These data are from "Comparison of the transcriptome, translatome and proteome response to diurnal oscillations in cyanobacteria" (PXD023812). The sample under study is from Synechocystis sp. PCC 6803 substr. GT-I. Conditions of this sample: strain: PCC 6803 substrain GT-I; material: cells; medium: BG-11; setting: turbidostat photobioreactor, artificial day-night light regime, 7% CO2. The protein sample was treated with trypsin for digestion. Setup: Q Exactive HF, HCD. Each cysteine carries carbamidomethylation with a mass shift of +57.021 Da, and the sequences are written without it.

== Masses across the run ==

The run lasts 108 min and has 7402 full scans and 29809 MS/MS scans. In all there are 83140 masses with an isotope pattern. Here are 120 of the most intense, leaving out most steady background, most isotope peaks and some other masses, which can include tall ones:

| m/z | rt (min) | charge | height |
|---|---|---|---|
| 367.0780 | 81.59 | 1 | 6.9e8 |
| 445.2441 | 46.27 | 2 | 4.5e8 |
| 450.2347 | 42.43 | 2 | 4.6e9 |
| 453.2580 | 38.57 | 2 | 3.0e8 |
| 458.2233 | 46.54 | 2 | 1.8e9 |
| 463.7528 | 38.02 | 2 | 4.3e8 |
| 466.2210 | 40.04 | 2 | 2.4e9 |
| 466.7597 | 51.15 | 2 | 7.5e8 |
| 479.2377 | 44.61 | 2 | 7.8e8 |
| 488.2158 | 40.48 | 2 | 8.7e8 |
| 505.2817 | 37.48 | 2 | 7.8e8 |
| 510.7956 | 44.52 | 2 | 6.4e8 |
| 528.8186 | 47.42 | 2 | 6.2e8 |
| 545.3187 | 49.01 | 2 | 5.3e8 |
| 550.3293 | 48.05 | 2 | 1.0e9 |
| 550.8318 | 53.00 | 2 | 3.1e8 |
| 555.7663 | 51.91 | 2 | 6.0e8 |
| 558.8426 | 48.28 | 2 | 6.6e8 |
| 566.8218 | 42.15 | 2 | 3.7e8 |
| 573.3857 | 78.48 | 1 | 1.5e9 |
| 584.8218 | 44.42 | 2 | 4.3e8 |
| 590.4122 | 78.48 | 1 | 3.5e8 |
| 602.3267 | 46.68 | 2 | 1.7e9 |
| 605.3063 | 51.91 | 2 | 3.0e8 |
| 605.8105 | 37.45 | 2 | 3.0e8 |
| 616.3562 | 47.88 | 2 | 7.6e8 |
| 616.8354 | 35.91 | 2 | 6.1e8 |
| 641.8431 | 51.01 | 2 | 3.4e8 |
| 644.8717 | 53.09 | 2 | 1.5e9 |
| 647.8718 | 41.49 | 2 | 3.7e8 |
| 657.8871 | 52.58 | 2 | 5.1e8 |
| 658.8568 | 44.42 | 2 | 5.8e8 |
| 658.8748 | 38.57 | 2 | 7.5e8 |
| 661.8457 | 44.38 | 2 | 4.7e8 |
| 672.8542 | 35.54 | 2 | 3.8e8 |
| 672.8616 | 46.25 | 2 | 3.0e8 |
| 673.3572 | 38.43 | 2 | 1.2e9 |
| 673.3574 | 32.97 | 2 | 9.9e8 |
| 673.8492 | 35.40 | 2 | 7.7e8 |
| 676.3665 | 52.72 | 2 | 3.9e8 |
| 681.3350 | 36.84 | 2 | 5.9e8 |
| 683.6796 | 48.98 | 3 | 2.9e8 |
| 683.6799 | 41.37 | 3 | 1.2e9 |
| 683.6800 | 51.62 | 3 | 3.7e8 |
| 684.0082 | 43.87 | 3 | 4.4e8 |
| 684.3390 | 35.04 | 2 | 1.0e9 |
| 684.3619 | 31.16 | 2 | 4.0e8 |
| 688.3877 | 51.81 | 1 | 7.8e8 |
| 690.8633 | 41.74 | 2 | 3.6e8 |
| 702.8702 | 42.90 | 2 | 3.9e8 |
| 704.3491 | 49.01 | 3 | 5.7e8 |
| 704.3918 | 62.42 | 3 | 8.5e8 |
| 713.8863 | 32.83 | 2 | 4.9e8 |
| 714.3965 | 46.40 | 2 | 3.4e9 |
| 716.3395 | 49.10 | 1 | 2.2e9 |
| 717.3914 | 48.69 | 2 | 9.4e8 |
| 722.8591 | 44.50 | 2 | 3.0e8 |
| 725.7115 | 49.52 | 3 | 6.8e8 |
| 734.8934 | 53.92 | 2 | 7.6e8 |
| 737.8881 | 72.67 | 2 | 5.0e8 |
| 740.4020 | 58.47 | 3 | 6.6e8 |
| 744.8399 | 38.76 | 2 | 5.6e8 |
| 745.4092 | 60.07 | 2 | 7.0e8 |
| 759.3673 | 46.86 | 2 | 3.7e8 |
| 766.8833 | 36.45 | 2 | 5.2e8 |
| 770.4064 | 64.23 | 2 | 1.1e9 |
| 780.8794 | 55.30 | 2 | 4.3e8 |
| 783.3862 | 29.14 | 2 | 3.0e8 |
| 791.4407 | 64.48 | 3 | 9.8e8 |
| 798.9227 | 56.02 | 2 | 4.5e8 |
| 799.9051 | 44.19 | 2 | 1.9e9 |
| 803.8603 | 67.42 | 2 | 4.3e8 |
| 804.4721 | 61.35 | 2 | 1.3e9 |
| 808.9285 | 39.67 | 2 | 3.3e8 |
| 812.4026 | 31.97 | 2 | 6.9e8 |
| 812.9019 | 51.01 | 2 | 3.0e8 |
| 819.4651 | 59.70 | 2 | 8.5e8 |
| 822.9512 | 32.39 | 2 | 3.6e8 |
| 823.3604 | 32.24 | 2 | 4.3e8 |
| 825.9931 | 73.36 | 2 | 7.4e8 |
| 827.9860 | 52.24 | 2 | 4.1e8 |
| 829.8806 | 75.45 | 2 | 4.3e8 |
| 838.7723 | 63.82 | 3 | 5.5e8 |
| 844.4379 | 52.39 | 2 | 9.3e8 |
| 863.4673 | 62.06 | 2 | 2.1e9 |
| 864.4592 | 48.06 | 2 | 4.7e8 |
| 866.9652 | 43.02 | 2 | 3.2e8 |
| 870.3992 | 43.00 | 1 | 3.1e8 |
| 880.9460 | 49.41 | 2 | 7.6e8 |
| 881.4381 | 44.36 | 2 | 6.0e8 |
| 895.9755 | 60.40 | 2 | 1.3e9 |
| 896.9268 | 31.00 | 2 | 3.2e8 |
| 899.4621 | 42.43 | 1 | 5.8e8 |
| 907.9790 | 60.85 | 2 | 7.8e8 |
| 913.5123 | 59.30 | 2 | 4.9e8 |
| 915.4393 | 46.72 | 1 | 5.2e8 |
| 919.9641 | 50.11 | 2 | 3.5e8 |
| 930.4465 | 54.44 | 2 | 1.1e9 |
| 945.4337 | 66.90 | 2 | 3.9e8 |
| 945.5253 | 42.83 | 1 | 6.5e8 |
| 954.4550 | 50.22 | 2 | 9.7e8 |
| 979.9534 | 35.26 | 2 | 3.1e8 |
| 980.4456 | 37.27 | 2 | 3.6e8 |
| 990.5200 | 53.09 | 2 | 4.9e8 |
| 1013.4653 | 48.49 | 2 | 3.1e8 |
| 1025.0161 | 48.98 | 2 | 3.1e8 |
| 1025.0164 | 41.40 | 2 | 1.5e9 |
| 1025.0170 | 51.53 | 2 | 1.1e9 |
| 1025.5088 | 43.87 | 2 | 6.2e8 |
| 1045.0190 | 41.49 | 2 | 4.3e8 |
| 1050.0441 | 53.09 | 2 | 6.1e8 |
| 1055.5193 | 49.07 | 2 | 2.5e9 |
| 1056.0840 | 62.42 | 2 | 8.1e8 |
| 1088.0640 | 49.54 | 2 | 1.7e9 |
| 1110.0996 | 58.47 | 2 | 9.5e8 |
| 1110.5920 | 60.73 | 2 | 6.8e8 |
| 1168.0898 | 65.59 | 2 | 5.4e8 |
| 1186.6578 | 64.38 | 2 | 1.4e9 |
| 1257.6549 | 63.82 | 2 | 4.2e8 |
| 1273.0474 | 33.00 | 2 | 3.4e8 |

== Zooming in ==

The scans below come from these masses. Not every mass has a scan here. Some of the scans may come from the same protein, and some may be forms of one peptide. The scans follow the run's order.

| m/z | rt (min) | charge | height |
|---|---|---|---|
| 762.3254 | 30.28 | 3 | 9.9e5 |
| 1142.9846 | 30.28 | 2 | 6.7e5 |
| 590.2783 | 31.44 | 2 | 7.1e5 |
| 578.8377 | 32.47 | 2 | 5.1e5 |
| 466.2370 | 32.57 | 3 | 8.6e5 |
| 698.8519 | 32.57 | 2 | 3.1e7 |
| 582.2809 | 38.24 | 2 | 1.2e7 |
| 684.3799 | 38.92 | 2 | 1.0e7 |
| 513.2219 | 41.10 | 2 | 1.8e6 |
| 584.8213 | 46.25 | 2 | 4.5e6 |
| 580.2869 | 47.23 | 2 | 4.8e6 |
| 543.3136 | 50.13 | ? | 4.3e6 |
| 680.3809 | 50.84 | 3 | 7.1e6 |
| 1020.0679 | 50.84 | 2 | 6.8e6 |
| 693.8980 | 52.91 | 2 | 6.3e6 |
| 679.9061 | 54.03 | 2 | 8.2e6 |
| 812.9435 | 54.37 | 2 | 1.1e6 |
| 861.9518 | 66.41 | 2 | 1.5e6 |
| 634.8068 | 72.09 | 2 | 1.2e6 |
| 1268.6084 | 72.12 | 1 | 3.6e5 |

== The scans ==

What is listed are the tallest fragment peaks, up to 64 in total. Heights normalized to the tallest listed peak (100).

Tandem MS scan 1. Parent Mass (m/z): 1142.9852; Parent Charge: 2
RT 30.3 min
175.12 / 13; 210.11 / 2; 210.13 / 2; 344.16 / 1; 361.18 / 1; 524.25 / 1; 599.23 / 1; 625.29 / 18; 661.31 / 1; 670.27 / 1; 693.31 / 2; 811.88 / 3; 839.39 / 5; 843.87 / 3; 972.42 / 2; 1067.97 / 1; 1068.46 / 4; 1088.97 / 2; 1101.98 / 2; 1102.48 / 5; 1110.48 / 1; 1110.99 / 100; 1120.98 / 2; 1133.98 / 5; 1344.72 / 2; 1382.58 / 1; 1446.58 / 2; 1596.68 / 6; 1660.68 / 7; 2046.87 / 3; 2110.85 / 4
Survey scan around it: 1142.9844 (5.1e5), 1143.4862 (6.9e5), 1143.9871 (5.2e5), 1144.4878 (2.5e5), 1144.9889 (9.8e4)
Annotation:
175.12  y1
344.16  y3-NH3
361.18  y3
524.25  y4
599.23  b5
625.29  y5
661.31  y11-CH4SO^2
670.27  b6
693.31  y11^2
811.88  y14-CH4SO^2
839.39  y7
843.87  y14^2
972.42  y16^2
1110.99  precursor-CH4SO^2
1133.98  precursor-H2O^2
1382.58  b12-CH4SO
1446.58  b12
1596.68  b14-CH4SO
1660.68  b14
2110.85  b18
Interpretation: [Gln->pyro-Glu]-QTEQEATEM[Oxidation]QRDVDTYADR
Estimated confidence: secure, 99%
Source protein: Slr0848 protein (slr0848, Q55436)

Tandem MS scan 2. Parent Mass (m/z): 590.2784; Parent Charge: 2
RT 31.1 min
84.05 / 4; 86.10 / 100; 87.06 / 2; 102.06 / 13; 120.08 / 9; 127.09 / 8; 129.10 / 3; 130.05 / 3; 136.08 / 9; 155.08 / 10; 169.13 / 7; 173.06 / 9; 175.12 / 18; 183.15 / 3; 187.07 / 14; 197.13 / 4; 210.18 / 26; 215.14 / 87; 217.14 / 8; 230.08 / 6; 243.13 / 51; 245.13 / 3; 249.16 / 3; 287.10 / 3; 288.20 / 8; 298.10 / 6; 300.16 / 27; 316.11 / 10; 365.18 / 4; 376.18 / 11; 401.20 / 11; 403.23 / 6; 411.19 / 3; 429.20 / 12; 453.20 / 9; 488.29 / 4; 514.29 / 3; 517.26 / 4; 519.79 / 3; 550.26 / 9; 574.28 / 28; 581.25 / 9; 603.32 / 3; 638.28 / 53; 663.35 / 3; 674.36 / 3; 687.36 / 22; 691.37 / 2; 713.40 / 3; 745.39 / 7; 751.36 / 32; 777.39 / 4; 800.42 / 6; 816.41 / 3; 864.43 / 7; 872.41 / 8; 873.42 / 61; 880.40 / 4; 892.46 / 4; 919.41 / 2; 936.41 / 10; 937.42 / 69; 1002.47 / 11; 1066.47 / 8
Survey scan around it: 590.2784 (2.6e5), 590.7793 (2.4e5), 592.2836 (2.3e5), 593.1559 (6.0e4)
Annotation:
84.05  Imm-E-H2O
86.10  Imm-L/I
102.06  Imm-E
175.12  y1
187.07  int(EG)
215.14  a2
243.13  b2
298.10  int(EGE-H2O)
300.16  b3
316.11  int(EGE)
376.18  y6^2
401.20  a4
411.19  b4-H2O
429.20  b4
453.20  y3
517.26  y4-CH4SO
574.28  y5-CH4SO
581.25  y4
638.28  y5
687.36  y6-CH4SO
751.36  y6
816.41  y7-CH4SO
873.42  y8-CH4SO
880.40  y7
919.41  y8-H2O
937.42  y8
1002.47  y9-CH4SO
1066.47  y9
Interpretation: LEGELGQM[Oxidation]MR
Estimated confidence: uncertain, 50%
Also possible: LEGELGQMM[Oxidation]R (uncertain, 50%)
The fragments leave the site open.
Source protein: Slr0848 protein (slr0848, Q55436)

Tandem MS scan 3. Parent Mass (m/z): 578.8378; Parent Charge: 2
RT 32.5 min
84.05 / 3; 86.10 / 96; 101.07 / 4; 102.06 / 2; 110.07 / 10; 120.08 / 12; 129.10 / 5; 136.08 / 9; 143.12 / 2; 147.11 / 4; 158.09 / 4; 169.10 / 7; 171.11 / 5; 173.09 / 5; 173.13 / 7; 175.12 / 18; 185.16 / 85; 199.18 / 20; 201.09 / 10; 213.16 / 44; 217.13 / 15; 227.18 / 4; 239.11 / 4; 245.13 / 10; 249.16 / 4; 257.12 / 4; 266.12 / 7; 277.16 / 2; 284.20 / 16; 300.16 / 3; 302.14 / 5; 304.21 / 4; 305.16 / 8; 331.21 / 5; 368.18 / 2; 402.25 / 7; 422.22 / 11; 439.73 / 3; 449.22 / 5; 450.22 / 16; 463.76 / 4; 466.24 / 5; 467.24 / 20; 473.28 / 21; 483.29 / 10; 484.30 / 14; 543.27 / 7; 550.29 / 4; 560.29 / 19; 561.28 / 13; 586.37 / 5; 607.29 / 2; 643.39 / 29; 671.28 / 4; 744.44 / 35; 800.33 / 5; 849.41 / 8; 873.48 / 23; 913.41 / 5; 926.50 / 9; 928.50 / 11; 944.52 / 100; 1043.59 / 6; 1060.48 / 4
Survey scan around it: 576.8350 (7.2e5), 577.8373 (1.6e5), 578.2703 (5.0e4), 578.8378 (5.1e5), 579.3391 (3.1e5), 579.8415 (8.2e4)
Annotation:
84.05  Imm-E-H2O
86.10  Imm-L/I
102.06  Imm-E
143.12  int(VA-CO)
158.09  y1-NH3
171.11  int(VA)
173.09  int(AE-CO)
175.12  y1
185.16  a2
201.09  int(AE)
213.16  b2
284.20  b3
300.16  int(VAE)
302.14  int(AET)
331.21  y3
402.25  y4
463.76  y10-H2O^2
473.28  y5
586.37  y6
643.39  y7
744.44  y8
873.48  y9
926.50  y10-H2O
944.52  y10
1043.59  y11
Interpretation: IVAETGIAAGVR
Estimated confidence: secure, 99%
Source protein: Alanine--tRNA ligase (alaS, P74423)

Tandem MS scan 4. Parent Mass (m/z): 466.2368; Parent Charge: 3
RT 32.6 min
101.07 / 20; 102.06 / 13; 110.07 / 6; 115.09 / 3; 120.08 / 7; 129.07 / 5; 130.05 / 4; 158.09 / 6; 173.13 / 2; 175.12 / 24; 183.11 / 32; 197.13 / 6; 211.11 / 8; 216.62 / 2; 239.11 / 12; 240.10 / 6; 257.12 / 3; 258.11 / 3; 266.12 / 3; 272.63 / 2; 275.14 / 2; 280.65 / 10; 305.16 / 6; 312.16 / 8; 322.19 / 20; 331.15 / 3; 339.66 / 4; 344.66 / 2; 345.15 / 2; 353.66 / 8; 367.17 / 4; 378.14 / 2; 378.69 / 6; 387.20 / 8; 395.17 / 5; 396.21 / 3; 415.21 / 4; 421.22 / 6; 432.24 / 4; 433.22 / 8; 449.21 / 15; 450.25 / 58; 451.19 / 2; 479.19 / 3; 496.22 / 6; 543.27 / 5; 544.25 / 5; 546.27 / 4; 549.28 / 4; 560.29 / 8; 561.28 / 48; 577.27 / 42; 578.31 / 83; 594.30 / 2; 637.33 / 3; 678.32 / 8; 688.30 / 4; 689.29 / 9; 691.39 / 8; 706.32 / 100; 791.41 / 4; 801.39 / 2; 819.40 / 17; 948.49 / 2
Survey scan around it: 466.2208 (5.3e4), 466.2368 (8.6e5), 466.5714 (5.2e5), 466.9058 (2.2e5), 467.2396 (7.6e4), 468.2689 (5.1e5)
Annotation:
101.07  Imm-Q
102.06  Imm-E
110.07  Imm-H
120.08  Imm-F
158.09  y1-NH3
175.12  y1
183.11  a2
211.11  b2
239.11  int(TH)
240.10  int(QE-H2O)
257.12  int(QQ)
258.11  int(QE)
266.12  int(HQ)
305.16  y2-NH3
312.16  b3
322.19  y2
344.66  b6-H2O^2
345.15  b6-NH3^2
353.66  b6^2
367.17  int(THQ)
395.17  int(HQE)
396.21  y9^3
421.22  a4
432.24  y3-H2O
433.22  y3-NH3
449.21  b4
450.25  y3
496.22  int(THQE)
549.28  a5
560.29  y4-H2O
561.28  y4-NH3
577.27  b5
578.31  y4
678.32  a6
688.30  b6-H2O
689.29  b6-NH3
691.39  y5
706.32  b6
791.41  a7
801.39  b7-H2O
819.40  b7
948.49  y7
Interpretation: [Gln->pyro-Glu]-QVTHQEIQQFR
Estimated confidence: secure, 99%
Source protein: Slr0848 protein (slr0848, Q55436)

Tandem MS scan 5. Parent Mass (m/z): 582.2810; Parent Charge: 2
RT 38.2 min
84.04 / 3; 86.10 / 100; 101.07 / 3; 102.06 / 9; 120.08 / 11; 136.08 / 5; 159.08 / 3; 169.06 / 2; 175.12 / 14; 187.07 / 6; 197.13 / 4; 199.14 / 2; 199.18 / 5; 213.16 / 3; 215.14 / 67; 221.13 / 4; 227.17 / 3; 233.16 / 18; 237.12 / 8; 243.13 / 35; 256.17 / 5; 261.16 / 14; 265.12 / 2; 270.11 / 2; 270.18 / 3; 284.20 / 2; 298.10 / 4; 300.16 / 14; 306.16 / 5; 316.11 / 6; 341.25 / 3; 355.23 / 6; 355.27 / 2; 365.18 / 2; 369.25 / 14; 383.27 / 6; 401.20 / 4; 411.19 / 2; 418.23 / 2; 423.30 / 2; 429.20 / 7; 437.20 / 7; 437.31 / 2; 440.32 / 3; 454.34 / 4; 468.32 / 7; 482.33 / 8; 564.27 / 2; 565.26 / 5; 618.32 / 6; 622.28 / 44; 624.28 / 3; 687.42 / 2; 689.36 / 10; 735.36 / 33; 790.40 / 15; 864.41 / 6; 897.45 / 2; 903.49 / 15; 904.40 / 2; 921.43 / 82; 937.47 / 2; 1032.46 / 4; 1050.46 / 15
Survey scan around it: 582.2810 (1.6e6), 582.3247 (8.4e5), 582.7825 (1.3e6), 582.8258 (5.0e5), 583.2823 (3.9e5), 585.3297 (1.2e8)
Annotation:
84.04  Imm-E-H2O
86.10  Imm-L/I
101.07  Imm-Q
102.06  Imm-E
159.08  int(EG-CO)
169.06  int(EG-H2O)
175.12  y1
187.07  int(EG)
215.14  a2
243.13  b2
298.10  int(EGE-H2O)
300.16  b3
306.16  y2
316.11  int(EGE)
401.20  a4
411.19  b4-H2O
429.20  b4
437.20  y3
565.26  y4
622.28  y5
735.36  y6
864.41  y7
904.40  y8-NH3
921.43  y8
1032.46  y9-H2O
1050.46  y9
Interpretation: LEGELGQMMR
Estimated confidence: secure, 99%
Source protein: Slr0848 protein (slr0848, Q55436)

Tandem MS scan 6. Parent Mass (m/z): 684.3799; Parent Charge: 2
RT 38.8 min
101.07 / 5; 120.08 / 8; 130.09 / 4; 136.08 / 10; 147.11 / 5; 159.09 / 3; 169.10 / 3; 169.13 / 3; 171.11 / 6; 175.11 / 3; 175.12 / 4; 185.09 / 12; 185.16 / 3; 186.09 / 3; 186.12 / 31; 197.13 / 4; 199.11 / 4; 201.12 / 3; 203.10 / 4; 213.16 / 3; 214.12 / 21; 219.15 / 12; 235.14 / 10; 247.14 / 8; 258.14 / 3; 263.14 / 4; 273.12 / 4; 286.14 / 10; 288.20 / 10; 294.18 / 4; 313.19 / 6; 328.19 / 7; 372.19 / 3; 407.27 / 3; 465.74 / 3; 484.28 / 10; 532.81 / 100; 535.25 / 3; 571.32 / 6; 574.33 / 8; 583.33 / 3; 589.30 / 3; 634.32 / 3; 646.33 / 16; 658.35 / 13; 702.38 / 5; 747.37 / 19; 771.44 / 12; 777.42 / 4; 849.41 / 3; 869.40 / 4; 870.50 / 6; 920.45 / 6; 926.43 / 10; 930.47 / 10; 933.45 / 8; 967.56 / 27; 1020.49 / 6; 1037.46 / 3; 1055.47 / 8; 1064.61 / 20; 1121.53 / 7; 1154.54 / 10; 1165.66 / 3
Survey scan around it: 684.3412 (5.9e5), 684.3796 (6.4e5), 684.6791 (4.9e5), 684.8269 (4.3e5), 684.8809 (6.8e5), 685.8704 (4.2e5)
Annotation:
169.13  int(PV-CO)
171.11  int(TP-CO)
175.11  a2
175.12  y1
185.09  b2-H2O
185.16  int(VL-CO)
197.13  int(PV)
199.11  int(TP)
201.12  int(LS)
203.10  b2
213.16  int(VL)
258.14  int(LSG)
286.14  b3-H2O
288.20  y2
294.18  int(PPV)
407.27  int(PPVL)
484.28  y9^2
532.81  y10^2
571.32  y5
574.33  y11-H2O^2
583.33  y11^2
658.35  y6
771.44  y7
870.50  y8
967.56  y9
1064.61  y10
1165.66  y11
Interpretation: TTTPPVLSGPEIR
Estimated confidence: secure, 99%
Source protein: Alanine--tRNA ligase (alaS, P74423)

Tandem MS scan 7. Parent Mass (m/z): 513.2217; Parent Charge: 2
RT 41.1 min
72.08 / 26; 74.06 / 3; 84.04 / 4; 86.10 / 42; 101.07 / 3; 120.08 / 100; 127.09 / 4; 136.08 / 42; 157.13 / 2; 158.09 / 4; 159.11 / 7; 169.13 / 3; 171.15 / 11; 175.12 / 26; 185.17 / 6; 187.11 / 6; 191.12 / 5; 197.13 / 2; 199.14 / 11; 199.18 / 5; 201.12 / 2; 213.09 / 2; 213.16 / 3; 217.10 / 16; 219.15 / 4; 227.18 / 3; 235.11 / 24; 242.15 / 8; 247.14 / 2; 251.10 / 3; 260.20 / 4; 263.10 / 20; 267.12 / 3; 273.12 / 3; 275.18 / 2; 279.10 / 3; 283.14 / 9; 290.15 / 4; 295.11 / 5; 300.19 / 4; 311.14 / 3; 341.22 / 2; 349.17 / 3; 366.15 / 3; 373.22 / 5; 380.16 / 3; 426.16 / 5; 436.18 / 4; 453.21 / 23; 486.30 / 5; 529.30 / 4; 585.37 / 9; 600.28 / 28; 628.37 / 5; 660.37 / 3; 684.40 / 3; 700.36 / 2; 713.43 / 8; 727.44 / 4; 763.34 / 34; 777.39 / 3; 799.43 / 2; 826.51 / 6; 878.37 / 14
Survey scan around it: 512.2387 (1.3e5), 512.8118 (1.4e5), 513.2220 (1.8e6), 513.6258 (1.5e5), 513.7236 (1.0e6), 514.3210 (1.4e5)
Annotation:
120.08  Imm-F
136.08  Imm-Y
158.09  y1-NH3
175.12  y1
235.11  a2
251.10  int(DY-CO)
263.10  b2
273.12  y2-NH3
279.10  int(DY)
283.14  int(YF-CO)
290.15  y2
311.14  int(YF)
426.16  b3
436.18  y3-NH3
453.21  y3
600.28  y4
763.34  y5
878.37  y6
Interpretation: FDYFYDR
Estimated confidence: secure, 99%
Source protein: CobW protein (cobW, Q55822)

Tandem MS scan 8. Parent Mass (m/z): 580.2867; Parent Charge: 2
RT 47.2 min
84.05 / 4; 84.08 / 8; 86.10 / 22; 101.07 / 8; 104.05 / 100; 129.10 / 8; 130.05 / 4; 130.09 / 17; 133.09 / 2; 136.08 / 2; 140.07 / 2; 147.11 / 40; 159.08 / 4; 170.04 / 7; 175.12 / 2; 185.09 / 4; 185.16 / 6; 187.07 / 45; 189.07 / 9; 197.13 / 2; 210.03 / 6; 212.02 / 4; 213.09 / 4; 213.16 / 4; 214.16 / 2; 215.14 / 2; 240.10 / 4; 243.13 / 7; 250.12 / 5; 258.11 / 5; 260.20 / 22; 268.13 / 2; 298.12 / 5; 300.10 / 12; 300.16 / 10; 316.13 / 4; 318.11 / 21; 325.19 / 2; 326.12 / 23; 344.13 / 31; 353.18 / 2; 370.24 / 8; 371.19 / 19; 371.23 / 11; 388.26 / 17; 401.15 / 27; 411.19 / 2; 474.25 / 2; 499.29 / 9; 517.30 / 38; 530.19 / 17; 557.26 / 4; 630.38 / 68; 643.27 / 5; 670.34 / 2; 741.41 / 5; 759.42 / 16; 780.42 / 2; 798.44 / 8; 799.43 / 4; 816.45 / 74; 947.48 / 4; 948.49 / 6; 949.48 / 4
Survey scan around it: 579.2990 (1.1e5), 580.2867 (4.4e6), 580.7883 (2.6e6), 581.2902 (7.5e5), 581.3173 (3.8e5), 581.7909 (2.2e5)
Annotation:
84.05  a1
84.08  Imm-K-NH3
86.10  Imm-L/I
101.07  Imm-Q
104.05  Imm-M
129.10  y1-H2O
130.09  y1-NH3
147.11  y1
159.08  int(GE-CO)
185.09  a2
187.07  int(GE)
189.07  int(MG)
213.09  b2
215.14  int(EL-CO)
240.10  int(EQ-H2O)
243.13  int(EL)
258.11  int(EQ)
260.20  y2
300.10  int(MGE-H2O)
300.16  int(GEL)
316.13  a3
318.11  int(MGE)
326.12  b3-H2O
344.13  b3
353.18  int(LEQ-H2O)
370.24  y3-H2O
371.19  int(LEQ)
371.23  y3-NH3
388.26  y3
401.15  b4
474.25  y8^2
499.29  y4-H2O
517.30  y4
530.19  b5
630.38  y5
643.27  b6
741.41  y6-H2O
759.42  y6
798.44  y7-H2O
799.43  y7-NH3
816.45  y7
947.48  y8
Interpretation: [Gln->pyro-Glu]-QTMGELEQIK
Estimated confidence: secure, 99%
Source protein: Slr0848 protein (slr0848, Q55436)

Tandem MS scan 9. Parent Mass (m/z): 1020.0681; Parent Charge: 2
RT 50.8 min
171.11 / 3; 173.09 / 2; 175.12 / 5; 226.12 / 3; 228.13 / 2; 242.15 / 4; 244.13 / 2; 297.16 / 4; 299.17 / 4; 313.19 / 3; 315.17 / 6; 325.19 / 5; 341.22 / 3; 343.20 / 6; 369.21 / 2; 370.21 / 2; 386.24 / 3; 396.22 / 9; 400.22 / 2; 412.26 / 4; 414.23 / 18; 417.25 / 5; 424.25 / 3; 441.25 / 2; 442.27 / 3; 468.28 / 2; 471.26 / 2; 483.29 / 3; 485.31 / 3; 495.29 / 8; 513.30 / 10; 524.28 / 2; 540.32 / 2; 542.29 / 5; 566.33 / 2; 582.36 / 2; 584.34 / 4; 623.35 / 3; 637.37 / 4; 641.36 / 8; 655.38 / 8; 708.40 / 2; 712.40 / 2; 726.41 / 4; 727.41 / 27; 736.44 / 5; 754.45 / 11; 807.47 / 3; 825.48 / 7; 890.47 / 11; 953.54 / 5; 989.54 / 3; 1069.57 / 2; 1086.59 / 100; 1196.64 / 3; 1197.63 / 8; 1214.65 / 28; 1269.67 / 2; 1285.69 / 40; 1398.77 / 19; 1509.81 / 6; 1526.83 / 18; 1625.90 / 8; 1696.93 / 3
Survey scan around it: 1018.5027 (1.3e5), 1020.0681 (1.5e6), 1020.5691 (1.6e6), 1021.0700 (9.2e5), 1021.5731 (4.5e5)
Annotation:
171.11  b2
173.09  int(AT)
175.12  y1
226.12  int(QP)
228.13  int(VQ)
242.15  b3
244.13  int(AAT)
297.16  int(AQP)
299.17  int(AVQ)
313.19  int(QLA)
315.17  int(AATA)
325.19  b4-H2O
341.22  int(VQL)
343.20  b4
386.24  a5
396.22  b5-H2O
400.22  y3-NH3
412.26  int(AVQL)
414.23  b5
417.25  y3
424.25  int(PNVL)
441.25  int(QLAQ)
485.31  a6
495.29  b6-H2O
513.30  b6
623.35  b7-H2O
641.36  b7
727.41  y6
736.44  b8-H2O
754.45  b8
807.47  b9-H2O
825.48  b9
890.47  y7
953.54  b10
989.54  y8
1069.57  y9-NH3
1086.59  y9
1196.64  y10-H2O
1197.63  y10-NH3
1214.65  y10
1285.69  y11
1398.77  y12
1509.81  y13-NH3
1526.83  y13
1625.90  y14
1696.93  y15
Interpretation: VAATAVQLAQPVYPNVLER
Estimated confidence: secure, 99%
Source protein: Alanine--tRNA ligase (alaS, P74423)

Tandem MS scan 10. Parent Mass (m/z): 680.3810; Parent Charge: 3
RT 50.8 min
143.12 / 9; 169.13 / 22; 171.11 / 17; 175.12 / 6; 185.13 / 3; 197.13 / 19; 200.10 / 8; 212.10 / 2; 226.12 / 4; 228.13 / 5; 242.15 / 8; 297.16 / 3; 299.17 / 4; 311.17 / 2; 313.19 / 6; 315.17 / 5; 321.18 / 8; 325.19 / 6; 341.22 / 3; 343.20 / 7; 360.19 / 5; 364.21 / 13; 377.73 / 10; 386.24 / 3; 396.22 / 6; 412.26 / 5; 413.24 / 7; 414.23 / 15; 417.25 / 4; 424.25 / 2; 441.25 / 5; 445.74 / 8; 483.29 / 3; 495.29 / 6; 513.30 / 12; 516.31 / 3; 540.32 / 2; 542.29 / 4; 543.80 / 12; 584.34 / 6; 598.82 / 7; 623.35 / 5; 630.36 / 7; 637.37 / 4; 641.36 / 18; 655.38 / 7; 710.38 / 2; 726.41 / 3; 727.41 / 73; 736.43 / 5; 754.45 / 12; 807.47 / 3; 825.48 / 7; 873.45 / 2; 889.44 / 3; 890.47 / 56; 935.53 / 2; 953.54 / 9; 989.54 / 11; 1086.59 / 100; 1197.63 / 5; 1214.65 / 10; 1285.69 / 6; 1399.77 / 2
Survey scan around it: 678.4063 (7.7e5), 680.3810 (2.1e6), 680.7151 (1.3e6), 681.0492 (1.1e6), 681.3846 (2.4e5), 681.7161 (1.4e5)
Same neutral mass as scan 9, at another charge and at about the same time. Recurring here: scan 9's y1, y3, y6, y7, y8, y9, y10 and y11.
Annotation:
143.12  a2
169.13  int(PV-CO)
171.11  b2
175.12  y1
185.13  int(LA)
197.13  int(PV)
200.10  int(AQ)
212.10  int(PN)
226.12  int(QP)
228.13  int(VQ)
242.15  b3
297.16  int(AQP)
299.17  int(AVQ)
311.17  int(PNV)
313.19  int(QLA)
315.17  int(AATA)
325.19  b4-H2O
341.22  int(VQL)
343.20  b4
360.19  int(PVY)
364.21  y6^2
386.24  a5
396.22  b5-H2O
412.26  int(AVQL)
414.23  b5
417.25  y3
424.25  int(PNVL)
441.25  int(QLAQ)
445.74  y7^2
495.29  b6-H2O
513.30  b6
516.31  y4
543.80  y9^2
598.82  y10-H2O^2
623.35  b7-H2O
630.36  y5
641.36  b7
710.38  y6-NH3
727.41  y6
736.43  b8-H2O
754.45  b8
807.47  b9-H2O
825.48  b9
873.45  y7-NH3
890.47  y7
935.53  b10-H2O
953.54  b10
989.54  y8
1086.59  y9
1197.63  y10-NH3
1214.65  y10
1285.69  y11
Interpretation: VAATAVQLAQPVYPNVLER
Estimated confidence: secure, 99%
Source protein: Alanine--tRNA ligase (alaS, P74423)

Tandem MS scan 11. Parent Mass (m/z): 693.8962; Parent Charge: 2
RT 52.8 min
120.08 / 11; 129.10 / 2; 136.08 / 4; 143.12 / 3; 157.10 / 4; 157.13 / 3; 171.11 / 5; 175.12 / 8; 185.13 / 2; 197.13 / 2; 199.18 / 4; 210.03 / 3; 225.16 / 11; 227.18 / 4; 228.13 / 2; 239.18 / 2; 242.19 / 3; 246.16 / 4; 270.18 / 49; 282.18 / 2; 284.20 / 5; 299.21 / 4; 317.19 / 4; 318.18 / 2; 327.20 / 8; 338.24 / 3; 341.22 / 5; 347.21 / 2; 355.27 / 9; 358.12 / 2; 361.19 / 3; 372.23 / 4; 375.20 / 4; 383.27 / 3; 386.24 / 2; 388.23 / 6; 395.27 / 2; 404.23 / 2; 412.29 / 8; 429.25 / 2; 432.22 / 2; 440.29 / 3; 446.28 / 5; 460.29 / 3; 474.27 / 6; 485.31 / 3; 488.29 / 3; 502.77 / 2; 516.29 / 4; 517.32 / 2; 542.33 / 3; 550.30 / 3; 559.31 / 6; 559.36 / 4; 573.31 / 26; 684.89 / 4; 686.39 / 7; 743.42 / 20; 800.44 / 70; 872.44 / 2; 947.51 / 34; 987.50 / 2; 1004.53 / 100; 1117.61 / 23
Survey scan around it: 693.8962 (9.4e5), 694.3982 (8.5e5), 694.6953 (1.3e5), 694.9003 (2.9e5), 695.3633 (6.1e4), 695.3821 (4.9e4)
Annotation:
120.08  Imm-F
129.10  a2
143.12  int(GI-CO)
157.10  b2
171.11  int(GI)
175.12  y1
199.18  int(IL-CO)
227.18  int(IL)
228.13  int(GGL)
242.19  a3
246.16  y2
270.18  b3
284.20  int(GIL)
317.19  y3
318.18  int(LGF)
341.22  int(GILG)
355.27  a4
375.20  int(LGFG)
383.27  b4
388.23  y4
412.29  a5
440.29  b5
502.77  y11^2
516.29  y5
559.31  y12^2
573.31  y6
684.89  precursor-H2O^2
686.39  y7
743.42  y8
800.44  y9
947.51  y10
987.50  y11-NH3
1004.53  y11
1117.61  y12
Interpretation: VGILGFGGLGQAAAR
Estimated confidence: secure, 99%
Source protein: (S)-8-amino-7-oxononanoate synthase BioU (bioU, Q55650)

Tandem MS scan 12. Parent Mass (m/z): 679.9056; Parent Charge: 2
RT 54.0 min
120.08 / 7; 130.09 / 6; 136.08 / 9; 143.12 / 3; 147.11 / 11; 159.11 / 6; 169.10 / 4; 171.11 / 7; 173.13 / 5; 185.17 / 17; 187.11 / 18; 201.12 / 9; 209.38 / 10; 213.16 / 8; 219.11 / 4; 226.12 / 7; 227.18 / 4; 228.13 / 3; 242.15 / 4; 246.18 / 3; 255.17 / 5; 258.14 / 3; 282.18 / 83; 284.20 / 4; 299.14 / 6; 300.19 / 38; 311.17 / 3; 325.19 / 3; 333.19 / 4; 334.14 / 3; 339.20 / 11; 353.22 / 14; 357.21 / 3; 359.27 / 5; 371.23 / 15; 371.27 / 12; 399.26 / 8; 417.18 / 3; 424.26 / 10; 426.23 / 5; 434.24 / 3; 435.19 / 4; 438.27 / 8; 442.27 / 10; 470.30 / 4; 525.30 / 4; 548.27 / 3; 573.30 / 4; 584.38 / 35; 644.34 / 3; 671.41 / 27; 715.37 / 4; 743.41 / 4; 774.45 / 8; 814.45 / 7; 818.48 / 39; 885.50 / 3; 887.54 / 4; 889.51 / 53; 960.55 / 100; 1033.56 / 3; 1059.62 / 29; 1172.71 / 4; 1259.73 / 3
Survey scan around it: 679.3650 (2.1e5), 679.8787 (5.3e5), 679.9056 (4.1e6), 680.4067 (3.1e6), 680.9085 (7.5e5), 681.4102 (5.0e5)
Annotation:
120.08  Imm-F
130.09  y1-NH3
143.12  int(VA-CO)
147.11  y1
159.11  a2
169.10  b2-H2O
171.11  int(VA)
173.13  int(SL-CO)
185.17  int(LV-CO)
187.11  b2
201.12  int(SL)
213.16  int(LV)
219.11  int(AF)
226.12  int(PQ)
242.15  int(QL)
246.18  y2
282.18  b3-H2O
284.20  int(LVA)
300.19  b3
339.20  int(PQL)
359.27  y3
371.23  int(SLVA)
371.27  a4
399.26  b4
426.23  int(SPQL)
438.27  int(PQLV)
470.30  b5
584.38  y5
671.41  y6
818.48  y7
889.51  y8
960.55  y9
1059.62  y10
1172.71  y11
1259.73  y12
Interpretation: VSLVAAFSPQLVK
Estimated confidence: secure, 99%
Source protein: Alanine--tRNA ligase (alaS, P74423)

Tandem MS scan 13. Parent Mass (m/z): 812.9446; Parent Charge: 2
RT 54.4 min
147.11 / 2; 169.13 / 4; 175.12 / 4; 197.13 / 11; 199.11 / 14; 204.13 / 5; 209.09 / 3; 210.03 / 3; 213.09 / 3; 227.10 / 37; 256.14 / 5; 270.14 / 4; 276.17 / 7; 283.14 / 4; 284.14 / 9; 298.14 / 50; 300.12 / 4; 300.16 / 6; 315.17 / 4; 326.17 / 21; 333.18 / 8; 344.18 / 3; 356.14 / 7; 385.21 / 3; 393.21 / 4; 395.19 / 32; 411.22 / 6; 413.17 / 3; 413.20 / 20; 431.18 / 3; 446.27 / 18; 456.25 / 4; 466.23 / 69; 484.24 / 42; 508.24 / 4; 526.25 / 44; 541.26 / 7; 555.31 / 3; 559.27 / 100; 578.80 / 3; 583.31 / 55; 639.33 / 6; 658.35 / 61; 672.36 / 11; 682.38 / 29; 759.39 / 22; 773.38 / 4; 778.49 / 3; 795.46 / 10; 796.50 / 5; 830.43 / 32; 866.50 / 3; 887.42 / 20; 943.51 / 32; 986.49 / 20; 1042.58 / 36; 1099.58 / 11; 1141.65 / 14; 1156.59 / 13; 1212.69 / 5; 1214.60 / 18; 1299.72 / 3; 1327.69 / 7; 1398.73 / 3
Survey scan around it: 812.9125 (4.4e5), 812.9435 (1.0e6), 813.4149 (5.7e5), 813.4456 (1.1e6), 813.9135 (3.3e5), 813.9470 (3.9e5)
Annotation:
147.11  y1
169.13  a2
197.13  b2
199.11  int(PE-CO)
204.13  y2
209.09  int(PE-H2O)
227.10  int(PE)
315.17  y3-H2O
326.17  b3
333.18  y3
356.14  int(PEE)
385.21  a4
395.19  b4-H2O
413.17  int(PEEG)
413.20  b4
456.25  a5
466.23  b5-H2O
484.24  b5
541.26  y5-H2O
555.31  a6
559.27  y5
583.31  b6
672.36  y6
682.38  b7
759.39  y7
795.46  b8
830.43  y8
866.50  b9
943.51  y9
1042.58  y10
1141.65  y11
1212.69  y12
1299.72  y13
Interpretation: [Delta:H(2)C(2)]-LGESAVVLASIPEEGK
Estimated confidence: probable, 90%
Source protein: Alanine--tRNA ligase (alaS, P74423)

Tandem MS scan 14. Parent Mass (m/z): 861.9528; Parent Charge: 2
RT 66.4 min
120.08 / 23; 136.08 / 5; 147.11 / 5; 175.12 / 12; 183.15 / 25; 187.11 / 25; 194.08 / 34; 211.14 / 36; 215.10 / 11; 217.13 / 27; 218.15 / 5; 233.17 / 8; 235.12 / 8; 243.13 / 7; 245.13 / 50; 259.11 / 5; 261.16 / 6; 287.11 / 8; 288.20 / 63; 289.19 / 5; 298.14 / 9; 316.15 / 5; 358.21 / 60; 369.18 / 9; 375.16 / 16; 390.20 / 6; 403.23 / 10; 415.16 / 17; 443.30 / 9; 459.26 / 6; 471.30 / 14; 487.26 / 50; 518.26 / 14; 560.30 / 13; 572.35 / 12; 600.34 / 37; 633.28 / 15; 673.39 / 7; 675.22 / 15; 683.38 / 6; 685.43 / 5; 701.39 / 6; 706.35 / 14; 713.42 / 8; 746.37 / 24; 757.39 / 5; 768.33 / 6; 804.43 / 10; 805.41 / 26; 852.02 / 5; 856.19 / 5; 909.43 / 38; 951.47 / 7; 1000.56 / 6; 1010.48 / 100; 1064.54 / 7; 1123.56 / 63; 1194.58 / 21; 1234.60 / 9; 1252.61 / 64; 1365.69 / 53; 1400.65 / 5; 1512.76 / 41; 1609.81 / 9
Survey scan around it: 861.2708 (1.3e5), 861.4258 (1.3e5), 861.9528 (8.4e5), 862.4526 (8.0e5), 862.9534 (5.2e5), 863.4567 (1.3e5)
Annotation:
120.08  Imm-F
136.08  Imm-Y
175.12  y1
183.15  a2
211.14  b2
217.13  int(PF-CO)
233.17  int(FL-CO)
243.13  int(LE)
245.13  int(PF)
261.16  int(FL)
288.20  y2
358.21  b3
390.20  int(FLE)
403.23  y3
443.30  a4
471.30  b4
487.26  int(PFLE)
518.26  y4
572.35  a5
600.34  b5
633.28  y5
685.43  a6
701.39  int(PFLEIT)
713.42  b6
746.37  y6
805.41  y13^2
909.43  y7
1010.48  y8
1123.56  y9
1234.60  y10-H2O
1252.61  y10
1365.69  y11
1512.76  y12
1609.81  y13
Interpretation: IPFLEITYLDDDLR
Estimated confidence: secure, 99%
Source protein: Slr1024 protein (slr1024, P73135)

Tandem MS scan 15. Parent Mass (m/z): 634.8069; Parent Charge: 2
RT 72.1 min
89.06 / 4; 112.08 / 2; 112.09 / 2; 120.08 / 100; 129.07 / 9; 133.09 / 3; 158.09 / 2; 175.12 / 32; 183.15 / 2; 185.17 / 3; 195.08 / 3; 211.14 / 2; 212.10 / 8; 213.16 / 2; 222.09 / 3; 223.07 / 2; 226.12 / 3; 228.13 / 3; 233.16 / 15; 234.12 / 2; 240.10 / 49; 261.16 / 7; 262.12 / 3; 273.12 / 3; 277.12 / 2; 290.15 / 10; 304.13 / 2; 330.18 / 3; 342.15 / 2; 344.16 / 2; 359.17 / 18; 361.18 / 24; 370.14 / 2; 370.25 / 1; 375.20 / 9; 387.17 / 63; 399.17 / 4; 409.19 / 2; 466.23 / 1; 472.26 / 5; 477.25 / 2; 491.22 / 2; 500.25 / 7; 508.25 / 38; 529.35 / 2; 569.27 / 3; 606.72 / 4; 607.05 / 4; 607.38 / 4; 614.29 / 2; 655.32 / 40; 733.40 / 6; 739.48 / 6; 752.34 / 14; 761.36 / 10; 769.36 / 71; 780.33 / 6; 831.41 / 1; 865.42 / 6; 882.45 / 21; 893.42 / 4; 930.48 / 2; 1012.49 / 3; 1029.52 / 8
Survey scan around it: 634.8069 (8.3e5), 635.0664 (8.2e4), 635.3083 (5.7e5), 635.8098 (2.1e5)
Annotation:
112.09  Imm-R-NH3
120.08  Imm-F
158.09  y1-NH3
175.12  y1
212.10  a2
222.09  b2-H2O
223.07  b2-NH3
228.13  int(LN)
233.16  int(FL-CO)
234.12  int(NF-CO)
240.10  b2
261.16  int(FL)
262.12  int(NF)
273.12  y2-NH3
290.15  y2
344.16  y3-NH3
359.17  a3
361.18  y3
370.14  b3-NH3
375.20  int(FLN)
387.17  b3
409.19  int(NFF)
472.26  a4
491.22  y4-NH3
500.25  b4
508.25  y4
614.29  b5
655.32  y5
752.34  y6-NH3
761.36  b6
769.36  y6
865.42  y7-NH3
882.45  y7
1012.49  y8-NH3
1029.52  y8
Interpretation: [Gln->pyro-Glu]-QQFLNFFADR
Estimated confidence: secure, 99%
Source protein: Alanine--tRNA ligase (alaS, P74423)

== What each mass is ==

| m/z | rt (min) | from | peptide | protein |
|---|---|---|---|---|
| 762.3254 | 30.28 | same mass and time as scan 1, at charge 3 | [Gln->pyro-Glu]-QTEQEATEM[Oxidation]QRDVDTYADR | Slr0848 protein (Q55436) |
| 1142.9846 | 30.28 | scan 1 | [Gln->pyro-Glu]-QTEQEATEM[Oxidation]QRDVDTYADR | Slr0848 protein (Q55436) |
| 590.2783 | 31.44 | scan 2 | LEGELGQM[Oxidation]MR (site uncertain) | Slr0848 protein (Q55436) |
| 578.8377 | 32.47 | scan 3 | IVAETGIAAGVR | alaS |
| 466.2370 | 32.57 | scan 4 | [Gln->pyro-Glu]-QVTHQEIQQFR | Slr0848 protein (Q55436) |
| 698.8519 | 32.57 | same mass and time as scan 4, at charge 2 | [Gln->pyro-Glu]-QVTHQEIQQFR | Slr0848 protein (Q55436) |
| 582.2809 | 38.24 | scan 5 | LEGELGQMMR | Slr0848 protein (Q55436) |
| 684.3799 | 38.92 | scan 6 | TTTPPVLSGPEIR | alaS |
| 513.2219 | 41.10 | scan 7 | FDYFYDR | cobW |
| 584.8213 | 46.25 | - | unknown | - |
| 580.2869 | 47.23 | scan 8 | [Gln->pyro-Glu]-QTMGELEQIK | Slr0848 protein (Q55436) |
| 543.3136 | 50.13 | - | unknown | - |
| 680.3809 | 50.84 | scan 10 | VAATAVQLAQPVYPNVLER | alaS |
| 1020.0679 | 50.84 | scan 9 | VAATAVQLAQPVYPNVLER | alaS |
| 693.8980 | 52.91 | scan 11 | VGILGFGGLGQAAAR | bioU |
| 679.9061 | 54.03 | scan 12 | VSLVAAFSPQLVK | alaS |
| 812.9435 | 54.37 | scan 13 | [Delta:H(2)C(2)]-LGESAVVLASIPEEGK | alaS |
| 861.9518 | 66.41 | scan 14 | IPFLEITYLDDDLR | Slr1024 protein (P73135) |
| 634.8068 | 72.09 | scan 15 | [Gln->pyro-Glu]-QQFLNFFADR | alaS |
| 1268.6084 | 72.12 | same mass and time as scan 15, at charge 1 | [Gln->pyro-Glu]-QQFLNFFADR | alaS |

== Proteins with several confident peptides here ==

- Scans 1, 2, 4, 5 and 8: 4 peptides of Slr0848 protein (slr0848, Q55436). These scans cover residues 160-180, 193-211 and 216-225 of its 277 residues.
- Scans 3, 6, 9, 10, 12, 13 and 15: 6 peptides of Alanine--tRNA ligase (alaS, P74423). These scans cover residues 2-24, 328-346, 680-691 and 795-823 of its 877 residues.